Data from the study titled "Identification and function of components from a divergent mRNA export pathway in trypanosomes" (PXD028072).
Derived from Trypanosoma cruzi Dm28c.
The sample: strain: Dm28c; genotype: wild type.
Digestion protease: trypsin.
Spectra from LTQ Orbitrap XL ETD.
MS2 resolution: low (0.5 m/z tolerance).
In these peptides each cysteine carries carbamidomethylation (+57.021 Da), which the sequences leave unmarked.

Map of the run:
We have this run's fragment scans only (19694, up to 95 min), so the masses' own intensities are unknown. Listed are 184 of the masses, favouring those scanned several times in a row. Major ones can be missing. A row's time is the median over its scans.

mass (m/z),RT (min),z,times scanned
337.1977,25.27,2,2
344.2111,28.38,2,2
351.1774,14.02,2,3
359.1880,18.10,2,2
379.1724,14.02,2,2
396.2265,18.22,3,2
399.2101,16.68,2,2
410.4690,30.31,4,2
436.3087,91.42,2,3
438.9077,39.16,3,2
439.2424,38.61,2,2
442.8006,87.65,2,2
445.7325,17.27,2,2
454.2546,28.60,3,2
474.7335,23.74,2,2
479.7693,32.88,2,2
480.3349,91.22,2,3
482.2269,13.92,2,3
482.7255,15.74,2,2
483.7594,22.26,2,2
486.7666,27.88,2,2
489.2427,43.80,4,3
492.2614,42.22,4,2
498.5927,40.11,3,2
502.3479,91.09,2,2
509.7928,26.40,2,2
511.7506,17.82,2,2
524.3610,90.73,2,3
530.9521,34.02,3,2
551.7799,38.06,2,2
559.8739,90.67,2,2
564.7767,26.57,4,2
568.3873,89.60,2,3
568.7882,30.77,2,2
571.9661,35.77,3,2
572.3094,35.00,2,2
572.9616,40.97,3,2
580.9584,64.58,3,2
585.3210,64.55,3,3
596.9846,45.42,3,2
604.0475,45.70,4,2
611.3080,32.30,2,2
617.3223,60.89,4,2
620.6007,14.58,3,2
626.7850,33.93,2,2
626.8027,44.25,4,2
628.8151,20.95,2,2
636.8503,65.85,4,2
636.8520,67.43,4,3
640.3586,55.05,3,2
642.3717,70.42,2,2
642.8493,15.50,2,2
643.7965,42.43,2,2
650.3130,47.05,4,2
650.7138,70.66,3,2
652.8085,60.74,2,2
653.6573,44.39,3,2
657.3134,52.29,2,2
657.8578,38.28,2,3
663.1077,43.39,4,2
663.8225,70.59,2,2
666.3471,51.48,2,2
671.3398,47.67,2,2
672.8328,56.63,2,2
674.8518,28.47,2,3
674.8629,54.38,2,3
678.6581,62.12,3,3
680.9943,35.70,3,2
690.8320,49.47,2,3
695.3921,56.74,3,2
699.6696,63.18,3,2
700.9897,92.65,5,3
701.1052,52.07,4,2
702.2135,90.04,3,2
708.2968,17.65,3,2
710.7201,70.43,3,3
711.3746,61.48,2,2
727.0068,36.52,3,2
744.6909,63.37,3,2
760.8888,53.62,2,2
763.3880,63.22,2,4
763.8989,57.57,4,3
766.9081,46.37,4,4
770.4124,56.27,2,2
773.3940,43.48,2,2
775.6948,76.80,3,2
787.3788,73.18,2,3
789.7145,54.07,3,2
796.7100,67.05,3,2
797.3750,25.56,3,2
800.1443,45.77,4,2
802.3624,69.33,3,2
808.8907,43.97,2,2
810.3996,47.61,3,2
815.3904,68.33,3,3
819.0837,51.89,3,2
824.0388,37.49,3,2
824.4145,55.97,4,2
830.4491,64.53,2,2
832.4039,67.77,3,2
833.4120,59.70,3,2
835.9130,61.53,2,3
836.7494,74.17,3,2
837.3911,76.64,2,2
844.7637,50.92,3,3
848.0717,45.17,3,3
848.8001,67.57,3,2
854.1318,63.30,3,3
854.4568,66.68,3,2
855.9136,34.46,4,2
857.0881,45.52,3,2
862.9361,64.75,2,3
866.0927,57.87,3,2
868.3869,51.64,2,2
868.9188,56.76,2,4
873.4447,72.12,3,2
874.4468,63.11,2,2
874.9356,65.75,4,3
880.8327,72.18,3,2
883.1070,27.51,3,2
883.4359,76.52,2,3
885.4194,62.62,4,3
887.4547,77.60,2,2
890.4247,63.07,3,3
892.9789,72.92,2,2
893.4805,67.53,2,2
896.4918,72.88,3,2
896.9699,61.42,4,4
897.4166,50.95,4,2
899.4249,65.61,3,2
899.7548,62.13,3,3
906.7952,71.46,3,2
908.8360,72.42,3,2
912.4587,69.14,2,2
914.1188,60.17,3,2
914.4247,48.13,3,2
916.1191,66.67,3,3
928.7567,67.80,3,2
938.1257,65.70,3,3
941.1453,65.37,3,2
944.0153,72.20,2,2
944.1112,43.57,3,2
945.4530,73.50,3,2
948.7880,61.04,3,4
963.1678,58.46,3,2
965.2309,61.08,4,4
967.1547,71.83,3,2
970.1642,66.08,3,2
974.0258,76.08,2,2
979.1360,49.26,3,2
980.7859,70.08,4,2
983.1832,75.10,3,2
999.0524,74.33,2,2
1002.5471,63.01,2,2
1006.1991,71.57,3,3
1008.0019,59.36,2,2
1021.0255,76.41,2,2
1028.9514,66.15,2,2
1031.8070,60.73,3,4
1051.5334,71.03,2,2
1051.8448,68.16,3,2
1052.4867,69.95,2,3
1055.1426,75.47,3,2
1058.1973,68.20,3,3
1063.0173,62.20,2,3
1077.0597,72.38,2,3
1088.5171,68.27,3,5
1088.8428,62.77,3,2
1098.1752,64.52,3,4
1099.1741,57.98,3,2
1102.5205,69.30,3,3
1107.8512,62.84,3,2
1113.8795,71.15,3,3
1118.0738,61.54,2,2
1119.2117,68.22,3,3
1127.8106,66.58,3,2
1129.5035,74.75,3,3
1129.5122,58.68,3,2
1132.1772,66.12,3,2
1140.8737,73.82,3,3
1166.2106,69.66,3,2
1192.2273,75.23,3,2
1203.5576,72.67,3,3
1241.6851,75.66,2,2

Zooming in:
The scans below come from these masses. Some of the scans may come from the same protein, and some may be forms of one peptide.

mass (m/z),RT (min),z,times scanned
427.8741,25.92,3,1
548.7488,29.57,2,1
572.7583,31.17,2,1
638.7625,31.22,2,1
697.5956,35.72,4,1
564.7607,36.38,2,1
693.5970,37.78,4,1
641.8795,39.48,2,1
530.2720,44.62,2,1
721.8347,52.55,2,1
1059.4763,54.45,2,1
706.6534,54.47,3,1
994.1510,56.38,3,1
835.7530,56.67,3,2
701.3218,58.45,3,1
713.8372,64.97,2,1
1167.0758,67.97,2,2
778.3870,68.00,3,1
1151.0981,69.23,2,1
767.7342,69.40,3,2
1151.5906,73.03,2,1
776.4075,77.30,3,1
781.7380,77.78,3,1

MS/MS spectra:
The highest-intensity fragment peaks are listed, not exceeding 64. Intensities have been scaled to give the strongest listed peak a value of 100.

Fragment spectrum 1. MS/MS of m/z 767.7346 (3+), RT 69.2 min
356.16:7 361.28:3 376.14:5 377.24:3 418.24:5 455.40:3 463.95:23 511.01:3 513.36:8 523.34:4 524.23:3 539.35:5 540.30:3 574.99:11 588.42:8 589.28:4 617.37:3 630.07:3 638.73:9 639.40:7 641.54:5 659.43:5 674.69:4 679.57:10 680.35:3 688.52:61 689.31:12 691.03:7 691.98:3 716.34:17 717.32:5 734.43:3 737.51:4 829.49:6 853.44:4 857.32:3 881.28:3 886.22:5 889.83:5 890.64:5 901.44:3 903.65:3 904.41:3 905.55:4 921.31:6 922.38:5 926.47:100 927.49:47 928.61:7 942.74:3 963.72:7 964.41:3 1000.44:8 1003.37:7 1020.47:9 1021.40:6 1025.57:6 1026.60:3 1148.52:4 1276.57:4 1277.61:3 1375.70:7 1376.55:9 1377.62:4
Proposed peptides: {"NNFFGGNGIVGAQVPIGAGLGWR": 0.99}
From: Pyruvate dehydrogenase E1 component subunit alpha (TCDM_05264, V5AZ52)
Peaks accounted for: 926.47 = y9 | 688.52 = b14^2+ | 927.49 = y9 M+1 | 463.95 = y9^2+ | 716.34 = y7 | 574.99 = b12^2+ | 679.57 = b14-H2O^2+ | 1020.47 = b10 | 638.73 = b13^2+ | 588.42 = y5 | 963.72 = y20^2+ | 1375.70 = b14 | 691.03 = y14^2+ | 829.49 = y8 | 1025.57 = y10 | 921.31 = b9 | 1021.40 = b10 M+1 | 376.14 = b3 | 717.32 = y7 M+1 | 659.43 = y6 | 539.35 = b11^2+ | 418.24 = y3 | 1276.57 = b13 | 1148.52 = b12 | 523.34 = b4 | 904.41 = b9-NH3 | 361.28 = y2 | 1277.61 = b13 M+1 | 1026.60 = y10 M+1

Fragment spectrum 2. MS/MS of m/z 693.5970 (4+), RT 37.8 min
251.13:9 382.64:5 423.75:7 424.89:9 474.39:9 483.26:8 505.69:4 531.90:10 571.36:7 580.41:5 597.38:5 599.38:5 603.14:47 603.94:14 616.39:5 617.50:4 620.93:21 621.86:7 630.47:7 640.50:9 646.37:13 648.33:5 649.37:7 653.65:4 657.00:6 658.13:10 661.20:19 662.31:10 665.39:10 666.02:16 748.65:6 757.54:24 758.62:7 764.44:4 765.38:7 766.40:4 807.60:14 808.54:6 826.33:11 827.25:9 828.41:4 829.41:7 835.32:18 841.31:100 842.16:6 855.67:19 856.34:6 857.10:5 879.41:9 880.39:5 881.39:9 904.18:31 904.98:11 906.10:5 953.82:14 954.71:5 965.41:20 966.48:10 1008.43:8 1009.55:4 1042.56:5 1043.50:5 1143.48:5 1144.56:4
Proposed peptides: {"LHTAGRDDVPPVPTTATYDTEQMKK": 0.99}
From: Pyruvate dehydrogenase E1 component subunit alpha (TCDM_05264, V5AZ52)
Peaks accounted for: 841.31 = y23^3+ | 603.14 = y16^3+ | 904.18 = y16^2+ | 757.54 = y13^2+ | 620.93 = b12-H2O^2+ | 965.41 = b9 | 855.67 = y15^2+ | 953.82 = y17^2+ | 646.37 = y5-NH3 | 531.90 = b10^2+ | 966.48 = b9 M+1 | 879.41 = y7 | 251.13 = b2 | 483.26 = b9^2+ | 1143.48 = y9 | 580.41 = b11^2+ | 1042.56 = y8 | 880.39 = y7 M+1 | 1144.56 = y9 M+1 | 764.44 = y6

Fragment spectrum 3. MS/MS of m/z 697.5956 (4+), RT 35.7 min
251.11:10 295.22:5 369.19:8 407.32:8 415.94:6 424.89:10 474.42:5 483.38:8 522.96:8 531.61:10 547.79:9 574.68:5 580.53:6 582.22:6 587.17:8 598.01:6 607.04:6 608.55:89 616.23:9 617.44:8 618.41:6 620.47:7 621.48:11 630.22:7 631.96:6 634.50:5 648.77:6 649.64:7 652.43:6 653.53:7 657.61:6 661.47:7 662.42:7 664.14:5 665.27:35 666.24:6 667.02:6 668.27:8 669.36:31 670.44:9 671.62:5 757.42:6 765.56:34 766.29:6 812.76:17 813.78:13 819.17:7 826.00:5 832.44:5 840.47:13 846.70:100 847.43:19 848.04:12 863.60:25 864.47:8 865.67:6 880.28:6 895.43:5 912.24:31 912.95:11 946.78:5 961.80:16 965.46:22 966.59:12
Compared with scan 2, this peptide measures about 15.99 Da heavier. The peaks in common include scan 2's b2, b9 and b9^2+. Moved by the same mass, divided by the ion's charge: scan 2's y7 to 895.43, y13^2+ to 765.56, y15^2+ to 863.60, y16^2+ to 912.24, y16^3+ to 608.55.
Proposed peptides: {"LHTAGRDDVPPVPTTATYDTEQM[Oxidation]KK": 0.99}
From: Pyruvate dehydrogenase E1 component subunit alpha (TCDM_05264, V5AZ52)
Peaks accounted for: 846.70 = y23^3+ | 608.55 = y16^3+ | 765.56 = y13^2+ | 912.24 = y16^2+ | 669.36 = b13-H2O^2+ | 863.60 = y15^2+ | 965.46 = b9 | 812.76 = y22^3+ | 961.80 = y17^2+ | 966.59 = b9 M+1 | 251.11 = b2 | 483.38 = b9^2+ | 895.43 = y7

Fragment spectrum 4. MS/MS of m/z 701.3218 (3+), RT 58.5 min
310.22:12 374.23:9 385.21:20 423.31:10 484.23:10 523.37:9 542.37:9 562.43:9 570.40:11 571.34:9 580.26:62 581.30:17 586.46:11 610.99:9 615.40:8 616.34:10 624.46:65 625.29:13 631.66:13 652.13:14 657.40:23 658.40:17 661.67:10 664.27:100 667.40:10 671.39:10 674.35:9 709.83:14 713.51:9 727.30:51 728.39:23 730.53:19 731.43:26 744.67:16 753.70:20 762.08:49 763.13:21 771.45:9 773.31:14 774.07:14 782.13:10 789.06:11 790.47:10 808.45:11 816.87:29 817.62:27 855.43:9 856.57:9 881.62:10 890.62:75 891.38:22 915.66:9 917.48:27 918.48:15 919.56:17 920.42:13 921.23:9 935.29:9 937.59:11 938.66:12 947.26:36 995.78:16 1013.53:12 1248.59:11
Proposed peptides: {"IPVIFCCENNQFGMGTSK": 0.99}
From: Pyruvate dehydrogenase E1 component subunit alpha (TCDM_05264, V5AZ52)
Peaks accounted for: 890.62 = b7 | 624.46 = b10^2+ | 580.26 = y6 | 727.30 = y7 | 762.08 = b12^2+ | 728.39 = y7 M+1 | 730.53 = b6 | 581.30 = y6 M+1 | 310.22 = b3 | 570.40 = b5 | 423.31 = b4 | 790.47 = b13^2+ | 523.37 = y5 | 542.37 = y10^2+ or a5 | 374.23 = y4-H2O | 935.29 = b16^2+ | 855.43 = y8

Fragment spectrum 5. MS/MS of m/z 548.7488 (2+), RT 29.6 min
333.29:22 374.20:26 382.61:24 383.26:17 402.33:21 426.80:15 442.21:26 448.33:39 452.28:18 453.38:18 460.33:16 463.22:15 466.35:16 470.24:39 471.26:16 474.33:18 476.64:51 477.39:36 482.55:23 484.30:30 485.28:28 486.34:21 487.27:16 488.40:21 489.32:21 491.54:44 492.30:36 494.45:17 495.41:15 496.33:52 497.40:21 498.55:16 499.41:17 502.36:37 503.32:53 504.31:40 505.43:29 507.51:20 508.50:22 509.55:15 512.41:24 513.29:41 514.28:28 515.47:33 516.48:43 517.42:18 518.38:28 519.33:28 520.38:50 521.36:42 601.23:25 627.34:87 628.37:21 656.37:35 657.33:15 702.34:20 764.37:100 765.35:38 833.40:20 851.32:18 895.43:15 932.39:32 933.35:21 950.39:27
Proposed peptides: {"GGSMHMYSVK": 0.99}
From: Pyruvate dehydrogenase E1 component subunit alpha (TCDM_05264, V5AZ52)
Peaks accounted for: 764.37 = y6 | 627.34 = y5 | 496.33 = y4 | 520.38 = y9^2+ | 448.33 = y7^2+ | 470.24 = b5 | 765.35 = y6 M+1 | 932.39 = b9-H2O | 950.39 = b9 | 601.23 = b6 | 333.29 = y3 | 497.40 = y4 M+1 | 628.37 = y5 M+1 | 933.35 = b9-H2O M+1 | 833.40 = b8-H2O | 851.32 = b8 | 452.28 = b5-H2O | 471.26 = b5 M+1 | 895.43 = y7

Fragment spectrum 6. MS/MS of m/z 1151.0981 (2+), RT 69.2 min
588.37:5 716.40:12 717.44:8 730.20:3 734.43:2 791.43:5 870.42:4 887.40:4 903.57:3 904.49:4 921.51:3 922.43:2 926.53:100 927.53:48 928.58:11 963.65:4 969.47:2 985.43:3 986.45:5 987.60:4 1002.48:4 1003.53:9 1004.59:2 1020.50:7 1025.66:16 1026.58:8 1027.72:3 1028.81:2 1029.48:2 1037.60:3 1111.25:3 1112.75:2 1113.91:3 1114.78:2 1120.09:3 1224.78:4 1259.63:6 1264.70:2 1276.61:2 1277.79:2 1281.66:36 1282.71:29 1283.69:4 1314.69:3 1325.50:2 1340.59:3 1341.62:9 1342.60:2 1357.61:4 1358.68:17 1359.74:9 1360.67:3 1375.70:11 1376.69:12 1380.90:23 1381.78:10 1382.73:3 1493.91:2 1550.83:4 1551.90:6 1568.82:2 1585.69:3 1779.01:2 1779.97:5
Same neutral mass as scan 1, in a different charge state and at about the same time. The peaks in common include that scan's b10, b13, b14, y5, y7, y9, y10 and y20^2+.
Proposed peptides: {"NNFFGGNGIVGAQVPIGAGLGWR": 0.99}
From: Pyruvate dehydrogenase E1 component subunit alpha (TCDM_05264, V5AZ52)
Peaks accounted for: 926.53 = y9 | 927.53 = y9 M+1 | 1281.66 = y13 | 1282.71 = y13 M+1 | 1380.90 = y14 | 1358.68 = b14-NH3 | 1025.66 = y10 | 716.40 = y7 | 1375.70 = b14 | 1381.78 = y14 M+1 | 1359.74 = b14-NH3 M+1 | 1003.53 = b10-NH3 | 1026.58 = y10 M+1 | 1020.50 = b10 | 1259.63 = b13-NH3 | 791.43 = b8-NH3 | 588.37 = y5 | 1357.61 = b14-H2O | 1002.48 = b10-H2O | 904.49 = b9-NH3 | 1550.83 = y16 | 963.65 = y20^2+ | 1224.78 = y12 | 921.51 = b9 | 1585.69 = b16 | 903.57 = b9-H2O | 1276.61 = b13 | 1004.59 = b10-NH3 M+1 | 1277.79 = b13 M+1 | 1493.91 = y15 | 1568.82 = b16-NH3 | 1779.01 = y19 | 1264.70 = y13-NH3 | 734.43 = b7-NH3 | 922.43 = b9 M+1

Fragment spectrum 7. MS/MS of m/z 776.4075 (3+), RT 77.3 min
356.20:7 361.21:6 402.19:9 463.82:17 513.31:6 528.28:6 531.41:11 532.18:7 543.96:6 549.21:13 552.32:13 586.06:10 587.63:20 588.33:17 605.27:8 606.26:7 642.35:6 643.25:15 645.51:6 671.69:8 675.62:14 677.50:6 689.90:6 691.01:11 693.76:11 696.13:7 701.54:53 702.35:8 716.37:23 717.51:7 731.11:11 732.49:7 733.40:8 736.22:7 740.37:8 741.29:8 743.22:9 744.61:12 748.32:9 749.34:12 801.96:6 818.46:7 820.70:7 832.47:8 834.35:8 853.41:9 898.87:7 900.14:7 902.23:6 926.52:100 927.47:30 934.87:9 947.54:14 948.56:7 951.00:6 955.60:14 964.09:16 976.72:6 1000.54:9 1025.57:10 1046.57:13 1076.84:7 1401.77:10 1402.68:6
Against scan 1, the neutral mass is about 26.02 Da heavier. The peaks in common include that scan's y2, y5, y7, y9, y9^2+, y10 and y14^2+. Shifted by that mass, divided by the ion's charge: that scan's b3 to 402.19, b4 to 549.21, b9 to 947.54, b10 to 1046.57, b11^2+ to 552.32.
Proposed peptides: {"[Delta:H(2)C(2)]-NNFFGGNGIVGAQVPIGAGLGWR": 0.85}
From: Pyruvate dehydrogenase E1 component subunit alpha (TCDM_05264, V5AZ52)
Peaks accounted for: 926.52 = y9 | 701.54 = b14^2+ | 927.47 = y9 M+1 | 716.37 = y7 | 463.82 = y9^2+ | 588.33 = y5 | 955.60 = b20^2+ | 947.54 = b9 | 552.32 = b11^2+ | 549.21 = b4 | 1046.57 = b10 | 749.34 = a7 | 531.41 = y4 | 691.01 = y14^2+ | 1401.77 = b14 | 1025.57 = y10 | 402.19 = b3 | 834.35 = b8 | 898.87 = b19^2+ | 948.56 = b9 M+1 | 717.51 = y7 M+1 | 642.35 = y6-NH3 | 1402.68 = b14 M+1 | 361.21 = y2

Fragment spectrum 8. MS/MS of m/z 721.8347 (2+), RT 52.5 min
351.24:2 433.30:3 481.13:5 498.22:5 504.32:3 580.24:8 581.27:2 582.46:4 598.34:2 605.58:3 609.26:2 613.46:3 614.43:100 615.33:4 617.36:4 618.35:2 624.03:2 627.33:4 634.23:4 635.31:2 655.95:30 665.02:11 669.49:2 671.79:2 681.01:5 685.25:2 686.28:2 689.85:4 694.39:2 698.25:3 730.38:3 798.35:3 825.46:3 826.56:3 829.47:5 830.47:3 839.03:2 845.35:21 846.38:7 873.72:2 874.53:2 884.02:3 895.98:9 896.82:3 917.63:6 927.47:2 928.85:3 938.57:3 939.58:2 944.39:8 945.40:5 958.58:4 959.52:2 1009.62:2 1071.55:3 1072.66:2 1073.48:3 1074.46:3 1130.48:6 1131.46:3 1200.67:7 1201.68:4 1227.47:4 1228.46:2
Proposed peptides: {"GGTPGEVFAEM[Oxidation]FGK": 0.99}
From: Pyruvate dehydrogenase E1 component subunit alpha (TCDM_05264, V5AZ52)
Peaks accounted for: 614.43 = y11^2+ | 655.95 = y12-H2O^2+ | 845.35 = y7 | 665.02 = y12^2+ | 580.24 = b7-H2O | 944.39 = y8 | 846.38 = y7 M+1 | 1130.48 = y10 | 945.40 = b10 | 498.22 = y4 | 627.33 = y5 | 1227.47 = y11 | 1073.48 = y9 | 698.25 = y6 | 798.35 = b9-H2O | 1131.46 = y10 M+1 | 581.27 = b7-H2O M+1 | 609.26 = y5-H2O | 598.34 = b7 | 1228.46 = y11 M+1 | 351.24 = y3

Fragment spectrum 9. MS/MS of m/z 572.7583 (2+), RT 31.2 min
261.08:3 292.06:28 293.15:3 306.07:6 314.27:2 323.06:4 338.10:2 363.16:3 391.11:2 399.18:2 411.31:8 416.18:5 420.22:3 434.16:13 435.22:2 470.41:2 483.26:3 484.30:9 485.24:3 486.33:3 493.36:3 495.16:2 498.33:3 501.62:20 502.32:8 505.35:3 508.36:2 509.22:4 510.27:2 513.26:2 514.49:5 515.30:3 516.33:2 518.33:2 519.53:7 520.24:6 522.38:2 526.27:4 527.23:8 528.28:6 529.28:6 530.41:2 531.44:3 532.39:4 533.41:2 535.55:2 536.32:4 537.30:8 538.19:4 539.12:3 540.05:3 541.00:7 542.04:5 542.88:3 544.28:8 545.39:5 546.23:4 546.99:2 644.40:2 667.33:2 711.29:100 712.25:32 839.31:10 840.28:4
Proposed peptides: {"AAYQPEM[Oxidation]YR": 0.99}
From: Pyruvate dehydrogenase E1 component subunit alpha (TCDM_05264, V5AZ52)
Peaks accounted for: 711.29 = y5 | 712.25 = y5 M+1 | 501.62 = y7^2+ | 434.16 = b4 | 839.31 = y6 | 306.07 = b3 | 416.18 = b4-H2O | 840.28 = y6 M+1 | 513.26 = b5-H2O | 338.10 = y2 | 435.22 = b4 M+1

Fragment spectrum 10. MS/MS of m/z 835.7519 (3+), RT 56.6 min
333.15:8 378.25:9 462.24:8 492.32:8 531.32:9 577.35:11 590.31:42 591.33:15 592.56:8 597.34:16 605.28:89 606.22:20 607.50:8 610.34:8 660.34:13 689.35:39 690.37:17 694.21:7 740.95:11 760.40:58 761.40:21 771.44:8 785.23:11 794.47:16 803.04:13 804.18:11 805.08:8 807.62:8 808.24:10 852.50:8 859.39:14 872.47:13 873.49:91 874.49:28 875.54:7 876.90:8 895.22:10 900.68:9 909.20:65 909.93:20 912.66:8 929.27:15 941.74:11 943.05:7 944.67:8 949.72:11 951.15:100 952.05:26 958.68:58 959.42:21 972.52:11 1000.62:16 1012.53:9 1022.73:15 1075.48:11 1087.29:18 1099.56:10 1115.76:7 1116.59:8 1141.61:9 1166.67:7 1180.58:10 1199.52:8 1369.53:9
Proposed peptides: {"RGDYIPGLQVDGM[Oxidation]DVLAVQEGTR": 0.99}
From: Pyruvate dehydrogenase E1 component subunit alpha (TCDM_05264, V5AZ52)
Peaks accounted for: 951.15 = y18^2+ | 873.49 = y8 | 605.28 = b5 | 909.20 = b17^2+ | 760.40 = y7 | 958.68 = b18^2+ | 590.31 = y5 | 689.35 = y6 | 874.49 = y8 M+1 | 761.40 = y7 M+1 | 606.22 = b5 M+1 | 1087.29 = b20^2+ | 690.37 = y6 M+1 | 1000.62 = b9 | 1022.73 = b19^2+ | 591.33 = y5 M+1 | 872.47 = b8 | 949.72 = b18-H2O^2+ | 972.52 = y9 | 577.35 = a5 | 1099.56 = b10 | 462.24 = y4 | 492.32 = b4 | 333.15 = y3 | 1115.76 = b21^2+

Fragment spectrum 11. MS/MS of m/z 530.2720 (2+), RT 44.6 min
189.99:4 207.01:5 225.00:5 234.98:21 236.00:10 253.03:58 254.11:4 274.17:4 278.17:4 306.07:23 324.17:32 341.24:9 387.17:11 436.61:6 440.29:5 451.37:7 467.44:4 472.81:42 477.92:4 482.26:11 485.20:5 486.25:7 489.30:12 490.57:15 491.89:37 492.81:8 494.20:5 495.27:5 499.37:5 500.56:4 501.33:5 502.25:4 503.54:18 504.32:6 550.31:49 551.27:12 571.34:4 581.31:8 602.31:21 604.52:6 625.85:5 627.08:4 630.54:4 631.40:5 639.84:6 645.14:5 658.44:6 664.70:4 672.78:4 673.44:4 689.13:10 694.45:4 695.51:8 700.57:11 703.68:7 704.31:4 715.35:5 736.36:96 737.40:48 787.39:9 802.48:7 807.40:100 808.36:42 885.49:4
Proposed peptides: {"DHAWYIVR": 0.99}
From: Pyruvate dehydrogenase E1 component subunit alpha (TCDM_05264, V5AZ52)
Peaks accounted for: 807.40 = y6 | 736.36 = y5 | 253.03 = b2 | 550.31 = y4 | 737.40 = y5 M+1 | 808.36 = y6 M+1 | 472.81 = y7^2+ | 324.17 = b3 | 306.07 = b3-H2O | 234.98 = b2-H2O | 551.27 = y4 M+1 | 387.17 = y3 | 225.00 = a2 | 885.49 = b7 | 274.17 = y2

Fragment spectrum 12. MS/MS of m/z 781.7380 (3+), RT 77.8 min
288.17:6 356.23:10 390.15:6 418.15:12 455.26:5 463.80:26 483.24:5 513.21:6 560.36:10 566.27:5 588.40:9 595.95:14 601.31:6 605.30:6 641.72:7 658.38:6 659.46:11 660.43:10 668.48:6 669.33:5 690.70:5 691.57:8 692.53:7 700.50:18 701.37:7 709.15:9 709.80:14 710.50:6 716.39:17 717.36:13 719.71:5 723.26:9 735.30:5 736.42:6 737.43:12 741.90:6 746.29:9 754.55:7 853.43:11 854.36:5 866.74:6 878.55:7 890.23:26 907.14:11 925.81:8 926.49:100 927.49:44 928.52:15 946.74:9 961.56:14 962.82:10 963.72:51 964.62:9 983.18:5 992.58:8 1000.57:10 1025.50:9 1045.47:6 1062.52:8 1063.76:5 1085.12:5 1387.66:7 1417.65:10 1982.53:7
Proposed peptides: no reliable match

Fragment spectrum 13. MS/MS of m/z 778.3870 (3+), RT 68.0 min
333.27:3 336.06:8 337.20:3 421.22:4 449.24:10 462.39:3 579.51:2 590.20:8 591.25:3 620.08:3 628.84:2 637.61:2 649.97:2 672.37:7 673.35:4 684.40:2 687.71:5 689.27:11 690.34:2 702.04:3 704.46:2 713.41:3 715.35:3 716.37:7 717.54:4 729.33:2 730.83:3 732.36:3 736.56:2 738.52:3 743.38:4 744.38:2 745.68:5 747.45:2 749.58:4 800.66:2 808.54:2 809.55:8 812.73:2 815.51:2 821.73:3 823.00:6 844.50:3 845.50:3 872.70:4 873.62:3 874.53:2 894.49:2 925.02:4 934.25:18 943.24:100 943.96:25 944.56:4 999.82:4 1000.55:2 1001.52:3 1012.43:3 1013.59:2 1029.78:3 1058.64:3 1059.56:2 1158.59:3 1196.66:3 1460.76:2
Against scan 10, this peptide measures about 172.09 Da lighter. Shared peaks include that scan's y3, y4, y5 and y6. Moved by the same mass, divided by the ion's charge: that scan's b17^2+ to 823.00 (b16^2+ here).
Proposed peptides: {"GDYIPGLQVDGMDVLAVQEGTR": 0.99}
From: Pyruvate dehydrogenase E1 component subunit alpha (TCDM_05264, V5AZ52)
Peaks accounted for: 943.24 = y18^2+ | 934.25 = y18-H2O^2+ | 689.27 = y6 | 449.24 = b4 | 590.20 = y5 | 336.06 = b3 | 809.55 = y15^2+ | 716.37 = b7 | 823.00 = b16^2+ | 743.38 = y7-NH3 | 717.54 = b7 M+1 | 999.82 = y19^2+ | 844.50 = b8 | 462.39 = y4 | 730.83 = b14^2+ | 591.25 = y5 M+1 | 333.27 = y3 | 1058.64 = b10 | 894.49 = y17^2+ | 690.34 = y6 M+1 | 744.38 = y7-NH3 M+1 | 1460.76 = b14

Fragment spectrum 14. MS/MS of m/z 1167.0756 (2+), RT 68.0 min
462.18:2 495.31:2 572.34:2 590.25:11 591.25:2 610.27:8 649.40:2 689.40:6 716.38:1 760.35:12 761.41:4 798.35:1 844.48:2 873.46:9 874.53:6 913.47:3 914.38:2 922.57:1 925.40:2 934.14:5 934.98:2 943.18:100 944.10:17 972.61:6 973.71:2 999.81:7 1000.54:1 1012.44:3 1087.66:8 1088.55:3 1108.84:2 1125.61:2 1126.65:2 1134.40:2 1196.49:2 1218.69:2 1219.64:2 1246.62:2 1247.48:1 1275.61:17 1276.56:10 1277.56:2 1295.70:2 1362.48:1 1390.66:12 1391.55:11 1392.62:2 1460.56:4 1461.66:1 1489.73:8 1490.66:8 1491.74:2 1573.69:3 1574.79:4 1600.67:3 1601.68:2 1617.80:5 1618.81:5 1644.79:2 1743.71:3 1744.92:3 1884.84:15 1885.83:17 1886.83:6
The same neutral mass as scan 13, in a different charge state and at about the same time. Shared peaks include that scan's b7, b14, y4, y5, y6, y18^2+ and y19^2+.
Proposed peptides: {"GDYIPGLQVDGMDVLAVQEGTR": 0.99}
From: Pyruvate dehydrogenase E1 component subunit alpha (TCDM_05264, V5AZ52)
Peaks accounted for: 943.18 = y18^2+ | 1885.83 = y18 M+1 | 1275.61 = y12 | 1884.84 = y18 | 1390.66 = y13 | 760.35 = y7 | 1391.55 = y13 M+1 | 590.25 = y5 | 1276.56 = y12 M+1 | 873.46 = y8 | 1087.66 = y10 | 610.27 = y11^2+ | 1489.73 = y14 | 1490.66 = y14 M+1 | 999.81 = y19^2+ | 972.61 = y9 | 874.53 = y8 M+1 | 689.40 = y6 | 1618.81 = y15 M+1 | 1617.80 = y15 | 934.14 = y18-H2O^2+ | 761.41 = y7 M+1 | 1460.56 = b14 | 1743.71 = b17 | 1600.67 = y15-NH3 | 1573.69 = b15 | 1088.55 = y10 M+1 | 973.71 = y9 M+1 | 1218.69 = y11 | 1644.79 = b16 | 462.18 = y4 | 1601.68 = y15-NH3 M+1 | 591.25 = y5 M+1 | 716.38 = b7 | 1461.66 = b14 M+1

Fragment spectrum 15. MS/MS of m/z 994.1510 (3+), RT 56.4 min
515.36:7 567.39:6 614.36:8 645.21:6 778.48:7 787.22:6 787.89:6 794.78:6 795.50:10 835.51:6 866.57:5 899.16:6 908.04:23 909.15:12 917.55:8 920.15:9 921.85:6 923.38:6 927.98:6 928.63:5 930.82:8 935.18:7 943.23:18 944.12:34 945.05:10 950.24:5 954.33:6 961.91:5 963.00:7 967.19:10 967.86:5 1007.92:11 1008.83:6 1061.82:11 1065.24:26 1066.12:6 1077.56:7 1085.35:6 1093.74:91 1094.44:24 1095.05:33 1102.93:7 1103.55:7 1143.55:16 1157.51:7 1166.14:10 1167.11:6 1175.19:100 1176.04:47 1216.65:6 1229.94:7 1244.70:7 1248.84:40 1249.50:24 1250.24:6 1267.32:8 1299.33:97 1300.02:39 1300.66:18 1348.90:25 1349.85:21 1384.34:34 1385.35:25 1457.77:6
Proposed peptides: {"NVAVTFYGDGAANQGQVFEAM[Oxidation]NIAAIHR": 0.99}
From: Pyruvate dehydrogenase E1 component subunit alpha (TCDM_05264, V5AZ52)
Peaks accounted for: 1175.19 = y22^2+ | 1299.33 = y24^2+ | 1093.74 = b21^2+ or y21^2+ | 1248.84 = y23^2+ | 1384.34 = y26^2+ | 1095.05 = b11 | 1065.24 = y20^2+ | 1348.90 = y25^2+ | 908.04 = y16^2+ | 943.23 = y17^2+ | 1007.92 = y19^2+ | 967.19 = b9 | 920.15 = b18^2+

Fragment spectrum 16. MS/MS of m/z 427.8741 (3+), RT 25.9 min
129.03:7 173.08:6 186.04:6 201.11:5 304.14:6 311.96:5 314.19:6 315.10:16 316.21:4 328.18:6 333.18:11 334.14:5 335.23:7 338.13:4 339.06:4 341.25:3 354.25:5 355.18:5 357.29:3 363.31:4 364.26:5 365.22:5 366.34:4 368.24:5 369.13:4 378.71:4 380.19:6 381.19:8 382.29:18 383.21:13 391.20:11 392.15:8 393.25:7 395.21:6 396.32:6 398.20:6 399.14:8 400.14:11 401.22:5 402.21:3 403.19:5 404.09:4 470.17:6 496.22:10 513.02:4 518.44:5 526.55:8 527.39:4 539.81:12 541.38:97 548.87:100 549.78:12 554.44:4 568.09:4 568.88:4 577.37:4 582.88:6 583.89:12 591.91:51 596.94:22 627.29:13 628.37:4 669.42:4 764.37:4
Compared with scan 5, the neutral mass is about 185.12 Da heavier. Recurring here: that scan's y3, y4, y5 and y6.
Proposed peptides: {"GKGGSMHMYSVK": 0.99}
From: Pyruvate dehydrogenase E1 component subunit alpha (TCDM_05264, V5AZ52)
Peaks accounted for: 548.87 = y10^2+ | 315.10 = y3-H2O | 627.29 = y5 | 539.81 = y10-H2O^2+ | 333.18 = y3 | 496.22 = y4 | 186.04 = b2 | 764.37 = y6 | 628.37 = y5 M+1

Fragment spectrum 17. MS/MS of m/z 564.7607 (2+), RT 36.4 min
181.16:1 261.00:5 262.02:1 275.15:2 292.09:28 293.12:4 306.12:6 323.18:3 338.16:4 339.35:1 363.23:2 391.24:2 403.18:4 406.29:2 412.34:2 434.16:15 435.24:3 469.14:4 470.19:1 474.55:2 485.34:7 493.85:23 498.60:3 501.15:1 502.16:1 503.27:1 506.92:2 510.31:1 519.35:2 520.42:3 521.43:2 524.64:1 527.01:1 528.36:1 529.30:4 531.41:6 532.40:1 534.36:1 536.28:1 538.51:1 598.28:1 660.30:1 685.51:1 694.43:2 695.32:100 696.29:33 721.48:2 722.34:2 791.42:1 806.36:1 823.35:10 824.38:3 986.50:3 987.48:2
Against scan 9, the neutral mass is about 16.00 Da lighter. Shared peaks include that scan's b3, b4 and y2. Shifted by that mass, divided by the ion's charge: that scan's y5 to 695.32, y6 to 823.35, y7^2+ to 493.85.
Proposed peptides: {"AAYQPEMYR": 0.99}
From: Pyruvate dehydrogenase E1 component subunit alpha (TCDM_05264, V5AZ52)
Peaks accounted for: 695.32 = y5 | 696.29 = y5 M+1 | 493.85 = y7^2+ | 434.16 = b4 | 823.35 = y6 | 306.12 = b3 | 531.41 = b5 | 469.14 = y3 | 338.16 = y2 | 529.30 = y8^2+ | 403.18 = y6-H2O^2+ | 986.50 = y7 | 824.38 = y6 M+1 | 435.24 = b4 M+1 | 987.48 = y7 M+1 | 532.40 = b5 M+1 | 470.19 = y3 M+1

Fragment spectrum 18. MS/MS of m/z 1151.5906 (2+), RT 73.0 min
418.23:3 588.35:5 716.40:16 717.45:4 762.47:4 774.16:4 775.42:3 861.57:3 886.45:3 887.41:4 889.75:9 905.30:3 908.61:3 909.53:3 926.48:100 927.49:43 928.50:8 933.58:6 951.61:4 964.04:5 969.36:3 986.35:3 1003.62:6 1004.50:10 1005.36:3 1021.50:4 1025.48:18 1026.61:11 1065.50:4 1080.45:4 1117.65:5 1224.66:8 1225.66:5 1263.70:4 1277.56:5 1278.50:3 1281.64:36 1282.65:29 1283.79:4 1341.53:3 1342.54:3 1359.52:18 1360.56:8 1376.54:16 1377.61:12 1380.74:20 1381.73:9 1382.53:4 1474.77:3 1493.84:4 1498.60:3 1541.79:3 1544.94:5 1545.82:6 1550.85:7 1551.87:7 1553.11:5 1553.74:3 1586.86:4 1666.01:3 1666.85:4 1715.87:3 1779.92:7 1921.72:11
Relative to scan 1, this peptide measures about 0.98 Da heavier. Shared peaks include that scan's y3, y5, y7, y9, y10 and y20^2+.
Proposed peptides: {"NNFFGGN[Deamidated]GIVGAQVPIGAGLGWR": 0.98}
From: Pyruvate dehydrogenase E1 component subunit alpha (TCDM_05264, V5AZ52)
Peaks accounted for: 926.48 = y9 | 927.49 = y9 M+1 | 1281.64 = y13 | 1282.65 = y13 M+1 | 1380.74 = y14 | 1359.52 = b14-NH3 | 1025.48 = y10 | 1376.54 = b14 | 716.40 = y7 | 1377.61 = b14 M+1 | 1026.61 = y10 M+1 | 1004.50 = b10-NH3 | 1381.73 = y14 M+1 | 1224.66 = y12 | 1360.56 = b14-NH3 M+1 | 1550.85 = y16 | 1551.87 = y16 M+1 | 1779.92 = y19 | 1277.56 = b13 | 588.35 = y5 | 1225.66 = y12 M+1 | 964.04 = y20^2+ | 1493.84 = y15 | 717.45 = y7 M+1 | 1021.50 = b10 | 1586.86 = b16 | 1666.85 = y17 M+1 | 1263.70 = y13-H2O | 1005.36 = b10-NH3 M+1 | 905.30 = b9-NH3 | 1666.01 = y17 | 418.23 = y3 | 909.53 = y9-NH3 | 1278.50 = b13 M+1

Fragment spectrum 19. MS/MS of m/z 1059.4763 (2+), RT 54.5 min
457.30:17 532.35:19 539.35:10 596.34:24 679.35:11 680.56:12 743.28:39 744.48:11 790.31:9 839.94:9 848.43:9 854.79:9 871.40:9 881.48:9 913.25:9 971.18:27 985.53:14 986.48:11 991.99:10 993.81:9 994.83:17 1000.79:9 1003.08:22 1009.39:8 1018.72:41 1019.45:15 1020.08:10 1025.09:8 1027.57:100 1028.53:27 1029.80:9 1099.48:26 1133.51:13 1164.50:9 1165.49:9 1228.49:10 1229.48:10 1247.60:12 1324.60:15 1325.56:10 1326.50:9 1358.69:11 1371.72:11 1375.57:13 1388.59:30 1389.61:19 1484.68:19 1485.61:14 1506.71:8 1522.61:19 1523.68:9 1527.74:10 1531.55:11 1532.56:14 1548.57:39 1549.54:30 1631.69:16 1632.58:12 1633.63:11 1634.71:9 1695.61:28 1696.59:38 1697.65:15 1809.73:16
Relative to scan 4, this peptide measures about 15.99 Da heavier. Shifted by that mass: scan 4's y5 to 539.35, y6 to 596.34, y7 to 743.28, y8 to 871.40.
Proposed peptides: {"IPVIFCCENNQFGM[Oxidation]GTSK": 0.99}
From: Pyruvate dehydrogenase E1 component subunit alpha (TCDM_05264, V5AZ52)
Peaks accounted for: 743.28 = y7 | 1548.57 = y13 | 1549.54 = y13 M+1 | 1388.59 = y12 | 1695.61 = y14 | 1099.48 = y10 | 596.34 = y6 | 1003.08 = y17^2+ | 1522.61 = b12 | 1389.61 = y12 M+1 | 1019.45 = b8 | 985.53 = y9 | 1133.51 = b9 | 1375.57 = b11 | 1247.60 = b10 | 1531.55 = y13-NH3 | 986.48 = y9 M+1 | 1228.49 = y11 | 1229.48 = y11 M+1 | 539.35 = y5 | 1523.68 = b12 M+1 | 848.43 = y14^2+ | 871.40 = y8

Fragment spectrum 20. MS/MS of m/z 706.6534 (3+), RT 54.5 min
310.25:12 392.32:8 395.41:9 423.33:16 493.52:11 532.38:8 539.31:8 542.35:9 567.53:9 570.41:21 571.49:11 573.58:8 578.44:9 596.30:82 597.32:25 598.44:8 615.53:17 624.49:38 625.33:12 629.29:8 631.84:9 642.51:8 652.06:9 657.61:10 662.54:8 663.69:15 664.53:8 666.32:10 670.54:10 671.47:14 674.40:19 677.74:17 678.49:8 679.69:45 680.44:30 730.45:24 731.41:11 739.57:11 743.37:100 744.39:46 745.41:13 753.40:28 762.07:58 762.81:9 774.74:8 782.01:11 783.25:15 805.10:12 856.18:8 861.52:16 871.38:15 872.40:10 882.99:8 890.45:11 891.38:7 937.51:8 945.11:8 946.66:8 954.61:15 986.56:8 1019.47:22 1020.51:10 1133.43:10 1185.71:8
The same neutral mass as scan 19, in a different charge state and at about the same time. The peaks in common include scan 19's b8, y5, y6, y7 and y8.
Proposed peptides: {"IPVIFCCENNQFGM[Oxidation]GTSK": 0.99}
From: Pyruvate dehydrogenase E1 component subunit alpha (TCDM_05264, V5AZ52)
Peaks accounted for: 743.37 = y7 | 596.30 = y6 | 762.07 = b12^2+ | 744.39 = y7 M+1 | 679.69 = b11-H2O^2+ | 624.49 = b10^2+ | 597.32 = y6 M+1 | 730.45 = b6 | 1019.47 = b8 | 570.41 = b5 | 423.33 = b4 | 954.61 = y16^2+ | 871.38 = y8 | 310.25 = b3 | 731.41 = b6 M+1 | 493.52 = y9^2+ | 890.45 = b7 | 1020.51 = b8 M+1 | 567.53 = b9^2+ | 774.74 = y13^2+ | 986.56 = b17^2+ | 392.32 = y4 | 539.31 = y5 | 891.38 = b7 M+1

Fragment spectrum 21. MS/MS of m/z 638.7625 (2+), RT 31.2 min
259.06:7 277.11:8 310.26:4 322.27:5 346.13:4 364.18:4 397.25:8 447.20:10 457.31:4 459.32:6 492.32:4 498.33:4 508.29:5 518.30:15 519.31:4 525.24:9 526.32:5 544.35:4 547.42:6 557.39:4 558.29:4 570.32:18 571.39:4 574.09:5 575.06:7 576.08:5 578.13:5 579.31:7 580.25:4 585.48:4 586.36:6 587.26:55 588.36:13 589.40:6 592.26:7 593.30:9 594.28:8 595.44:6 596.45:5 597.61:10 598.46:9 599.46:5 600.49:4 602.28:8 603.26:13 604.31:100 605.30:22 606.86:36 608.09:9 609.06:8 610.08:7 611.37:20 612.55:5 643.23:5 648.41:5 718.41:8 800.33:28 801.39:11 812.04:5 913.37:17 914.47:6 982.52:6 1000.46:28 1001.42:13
Proposed peptides: {"M[Oxidation]ESLCDQSYK": 0.98}
From: Pyruvate dehydrogenase E1 component subunit alpha (TCDM_05264, V5AZ52)
Peaks accounted for: 1000.46 = y8 | 800.33 = y6 | 913.37 = y7 | 1001.42 = y8 M+1 | 801.39 = y6 M+1 | 525.24 = y4 | 277.11 = b2 | 397.25 = y3 | 259.06 = b2-H2O | 982.52 = y8-H2O | 914.47 = y7 M+1 | 459.32 = b4-H2O | 508.29 = y4-NH3 | 364.18 = b3 | 457.31 = y7^2+ | 346.13 = b3-H2O | 310.26 = y2

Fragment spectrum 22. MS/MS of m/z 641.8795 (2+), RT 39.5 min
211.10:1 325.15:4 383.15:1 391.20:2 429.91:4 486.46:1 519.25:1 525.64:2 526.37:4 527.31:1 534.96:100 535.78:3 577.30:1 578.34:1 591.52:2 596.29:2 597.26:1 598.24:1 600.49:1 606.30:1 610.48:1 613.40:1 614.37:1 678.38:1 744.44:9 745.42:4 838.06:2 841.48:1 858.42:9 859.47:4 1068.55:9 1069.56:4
Proposed peptides: {"TIPINPQKPFK": 0.99}
From: Pyruvate dehydrogenase E1 component subunit alpha (TCDM_05264, V5AZ52)
Peaks accounted for: 534.96 = y9^2+ | 1068.55 = y9 | 744.44 = y6 | 858.42 = y7 | 1069.56 = y9 M+1 | 859.47 = y7 M+1 | 745.42 = y6 M+1 | 429.91 = y7^2+ | 391.20 = y3

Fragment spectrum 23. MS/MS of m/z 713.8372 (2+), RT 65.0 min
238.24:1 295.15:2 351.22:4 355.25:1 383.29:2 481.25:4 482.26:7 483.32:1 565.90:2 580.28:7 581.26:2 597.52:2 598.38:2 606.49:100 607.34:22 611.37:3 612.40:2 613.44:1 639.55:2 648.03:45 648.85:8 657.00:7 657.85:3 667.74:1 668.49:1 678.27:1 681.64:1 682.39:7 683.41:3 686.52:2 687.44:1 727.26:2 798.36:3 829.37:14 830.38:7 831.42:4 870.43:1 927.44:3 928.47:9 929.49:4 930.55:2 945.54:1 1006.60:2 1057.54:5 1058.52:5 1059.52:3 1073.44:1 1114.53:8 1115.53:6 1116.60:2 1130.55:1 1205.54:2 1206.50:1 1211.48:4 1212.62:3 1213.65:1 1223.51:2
Against scan 8, this peptide measures about 15.99 Da lighter. Shared peaks include scan 8's b7 and y3. Moved by the same mass: that scan's y4 to 482.26, y5 to 611.37, y6 to 682.39, y7 to 829.37, y8 to 928.47.
Proposed peptides: {"GGTPGEVFAEMFGK": 0.99}
From: Pyruvate dehydrogenase E1 component subunit alpha (TCDM_05264, V5AZ52)
Peaks accounted for: 606.49 = y11^2+ | 648.03 = y12-H2O^2+ | 829.37 = y7 | 928.47 = y8 | 1114.53 = y10 | 830.38 = y7 M+1 | 682.39 = y6 | 580.28 = b7-H2O | 657.00 = y12^2+ | 482.26 = y4 | 1115.53 = y10 M+1 | 1058.52 = b11-H2O | 1057.54 = y9 | 351.22 = y3 | 1211.48 = y11 | 481.25 = b6-H2O | 929.49 = y8 M+1 | 611.37 = y5 | 927.44 = b10-H2O | 683.41 = y6 M+1 | 1059.52 = b11-H2O M+1 | 798.36 = b9-H2O | 1212.62 = y11 M+1 | 1205.54 = b12-H2O | 598.38 = b7 | 727.26 = b8-H2O | 581.26 = b7-H2O M+1 | 1223.51 = b12 | 483.32 = y4 M+1 | 1206.50 = b12-H2O M+1

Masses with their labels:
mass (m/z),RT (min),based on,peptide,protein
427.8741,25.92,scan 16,GKGGSMHMYSVK,Pyruvate dehydrogenase E1 component subunit alpha (V5AZ52)
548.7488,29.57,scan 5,GGSMHMYSVK,Pyruvate dehydrogenase E1 component subunit alpha (V5AZ52)
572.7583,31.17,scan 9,AAYQPEM[Oxidation]YR,Pyruvate dehydrogenase E1 component subunit alpha (V5AZ52)
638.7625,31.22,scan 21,M[Oxidation]ESLCDQSYK,Pyruvate dehydrogenase E1 component subunit alpha (V5AZ52)
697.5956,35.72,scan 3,LHTAGRDDVPPVPTTATYDTEQM[Oxidation]KK,Pyruvate dehydrogenase E1 component subunit alpha (V5AZ52)
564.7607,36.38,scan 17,AAYQPEMYR,Pyruvate dehydrogenase E1 component subunit alpha (V5AZ52)
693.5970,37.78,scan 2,LHTAGRDDVPPVPTTATYDTEQMKK,Pyruvate dehydrogenase E1 component subunit alpha (V5AZ52)
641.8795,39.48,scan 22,TIPINPQKPFK,Pyruvate dehydrogenase E1 component subunit alpha (V5AZ52)
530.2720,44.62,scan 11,DHAWYIVR,Pyruvate dehydrogenase E1 component subunit alpha (V5AZ52)
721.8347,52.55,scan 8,GGTPGEVFAEM[Oxidation]FGK,Pyruvate dehydrogenase E1 component subunit alpha (V5AZ52)
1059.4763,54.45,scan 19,IPVIFCCENNQFGM[Oxidation]GTSK,Pyruvate dehydrogenase E1 component subunit alpha (V5AZ52)
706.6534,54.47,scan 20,IPVIFCCENNQFGM[Oxidation]GTSK,Pyruvate dehydrogenase E1 component subunit alpha (V5AZ52)
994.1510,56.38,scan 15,NVAVTFYGDGAANQGQVFEAM[Oxidation]NIAAIHR,Pyruvate dehydrogenase E1 component subunit alpha (V5AZ52)
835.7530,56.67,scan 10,RGDYIPGLQVDGM[Oxidation]DVLAVQEGTR,Pyruvate dehydrogenase E1 component subunit alpha (V5AZ52)
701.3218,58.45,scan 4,IPVIFCCENNQFGMGTSK,Pyruvate dehydrogenase E1 component subunit alpha (V5AZ52)
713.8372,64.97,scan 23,GGTPGEVFAEMFGK,Pyruvate dehydrogenase E1 component subunit alpha (V5AZ52)
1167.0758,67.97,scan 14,GDYIPGLQVDGMDVLAVQEGTR,Pyruvate dehydrogenase E1 component subunit alpha (V5AZ52)
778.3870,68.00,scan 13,GDYIPGLQVDGMDVLAVQEGTR,Pyruvate dehydrogenase E1 component subunit alpha (V5AZ52)
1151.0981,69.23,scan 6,NNFFGGNGIVGAQVPIGAGLGWR,Pyruvate dehydrogenase E1 component subunit alpha (V5AZ52)
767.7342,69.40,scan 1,NNFFGGNGIVGAQVPIGAGLGWR,Pyruvate dehydrogenase E1 component subunit alpha (V5AZ52)
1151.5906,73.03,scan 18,NNFFGGN[Deamidated]GIVGAQVPIGAGLGWR,Pyruvate dehydrogenase E1 component subunit alpha (V5AZ52)
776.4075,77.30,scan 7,[Delta:H(2)C(2)]-NNFFGGNGIVGAQVPIGAGLGWR,Pyruvate dehydrogenase E1 component subunit alpha (V5AZ52)
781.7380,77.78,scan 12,unknown,-

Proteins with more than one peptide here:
- Scans 1, 2, 3, 4, 5, 6, 7, 8, 9, 10, 11, 13, 14, 15, 16, 17, 18, 19, 20, 21, 22 and 23: 13 peptides of Pyruvate dehydrogenase E1 component subunit alpha (TCDM_05264, V5AZ52). These scans cover residues 14-49, 60-69, 106-127, 134-168, 179-224 and 227-258 of its 378 residues.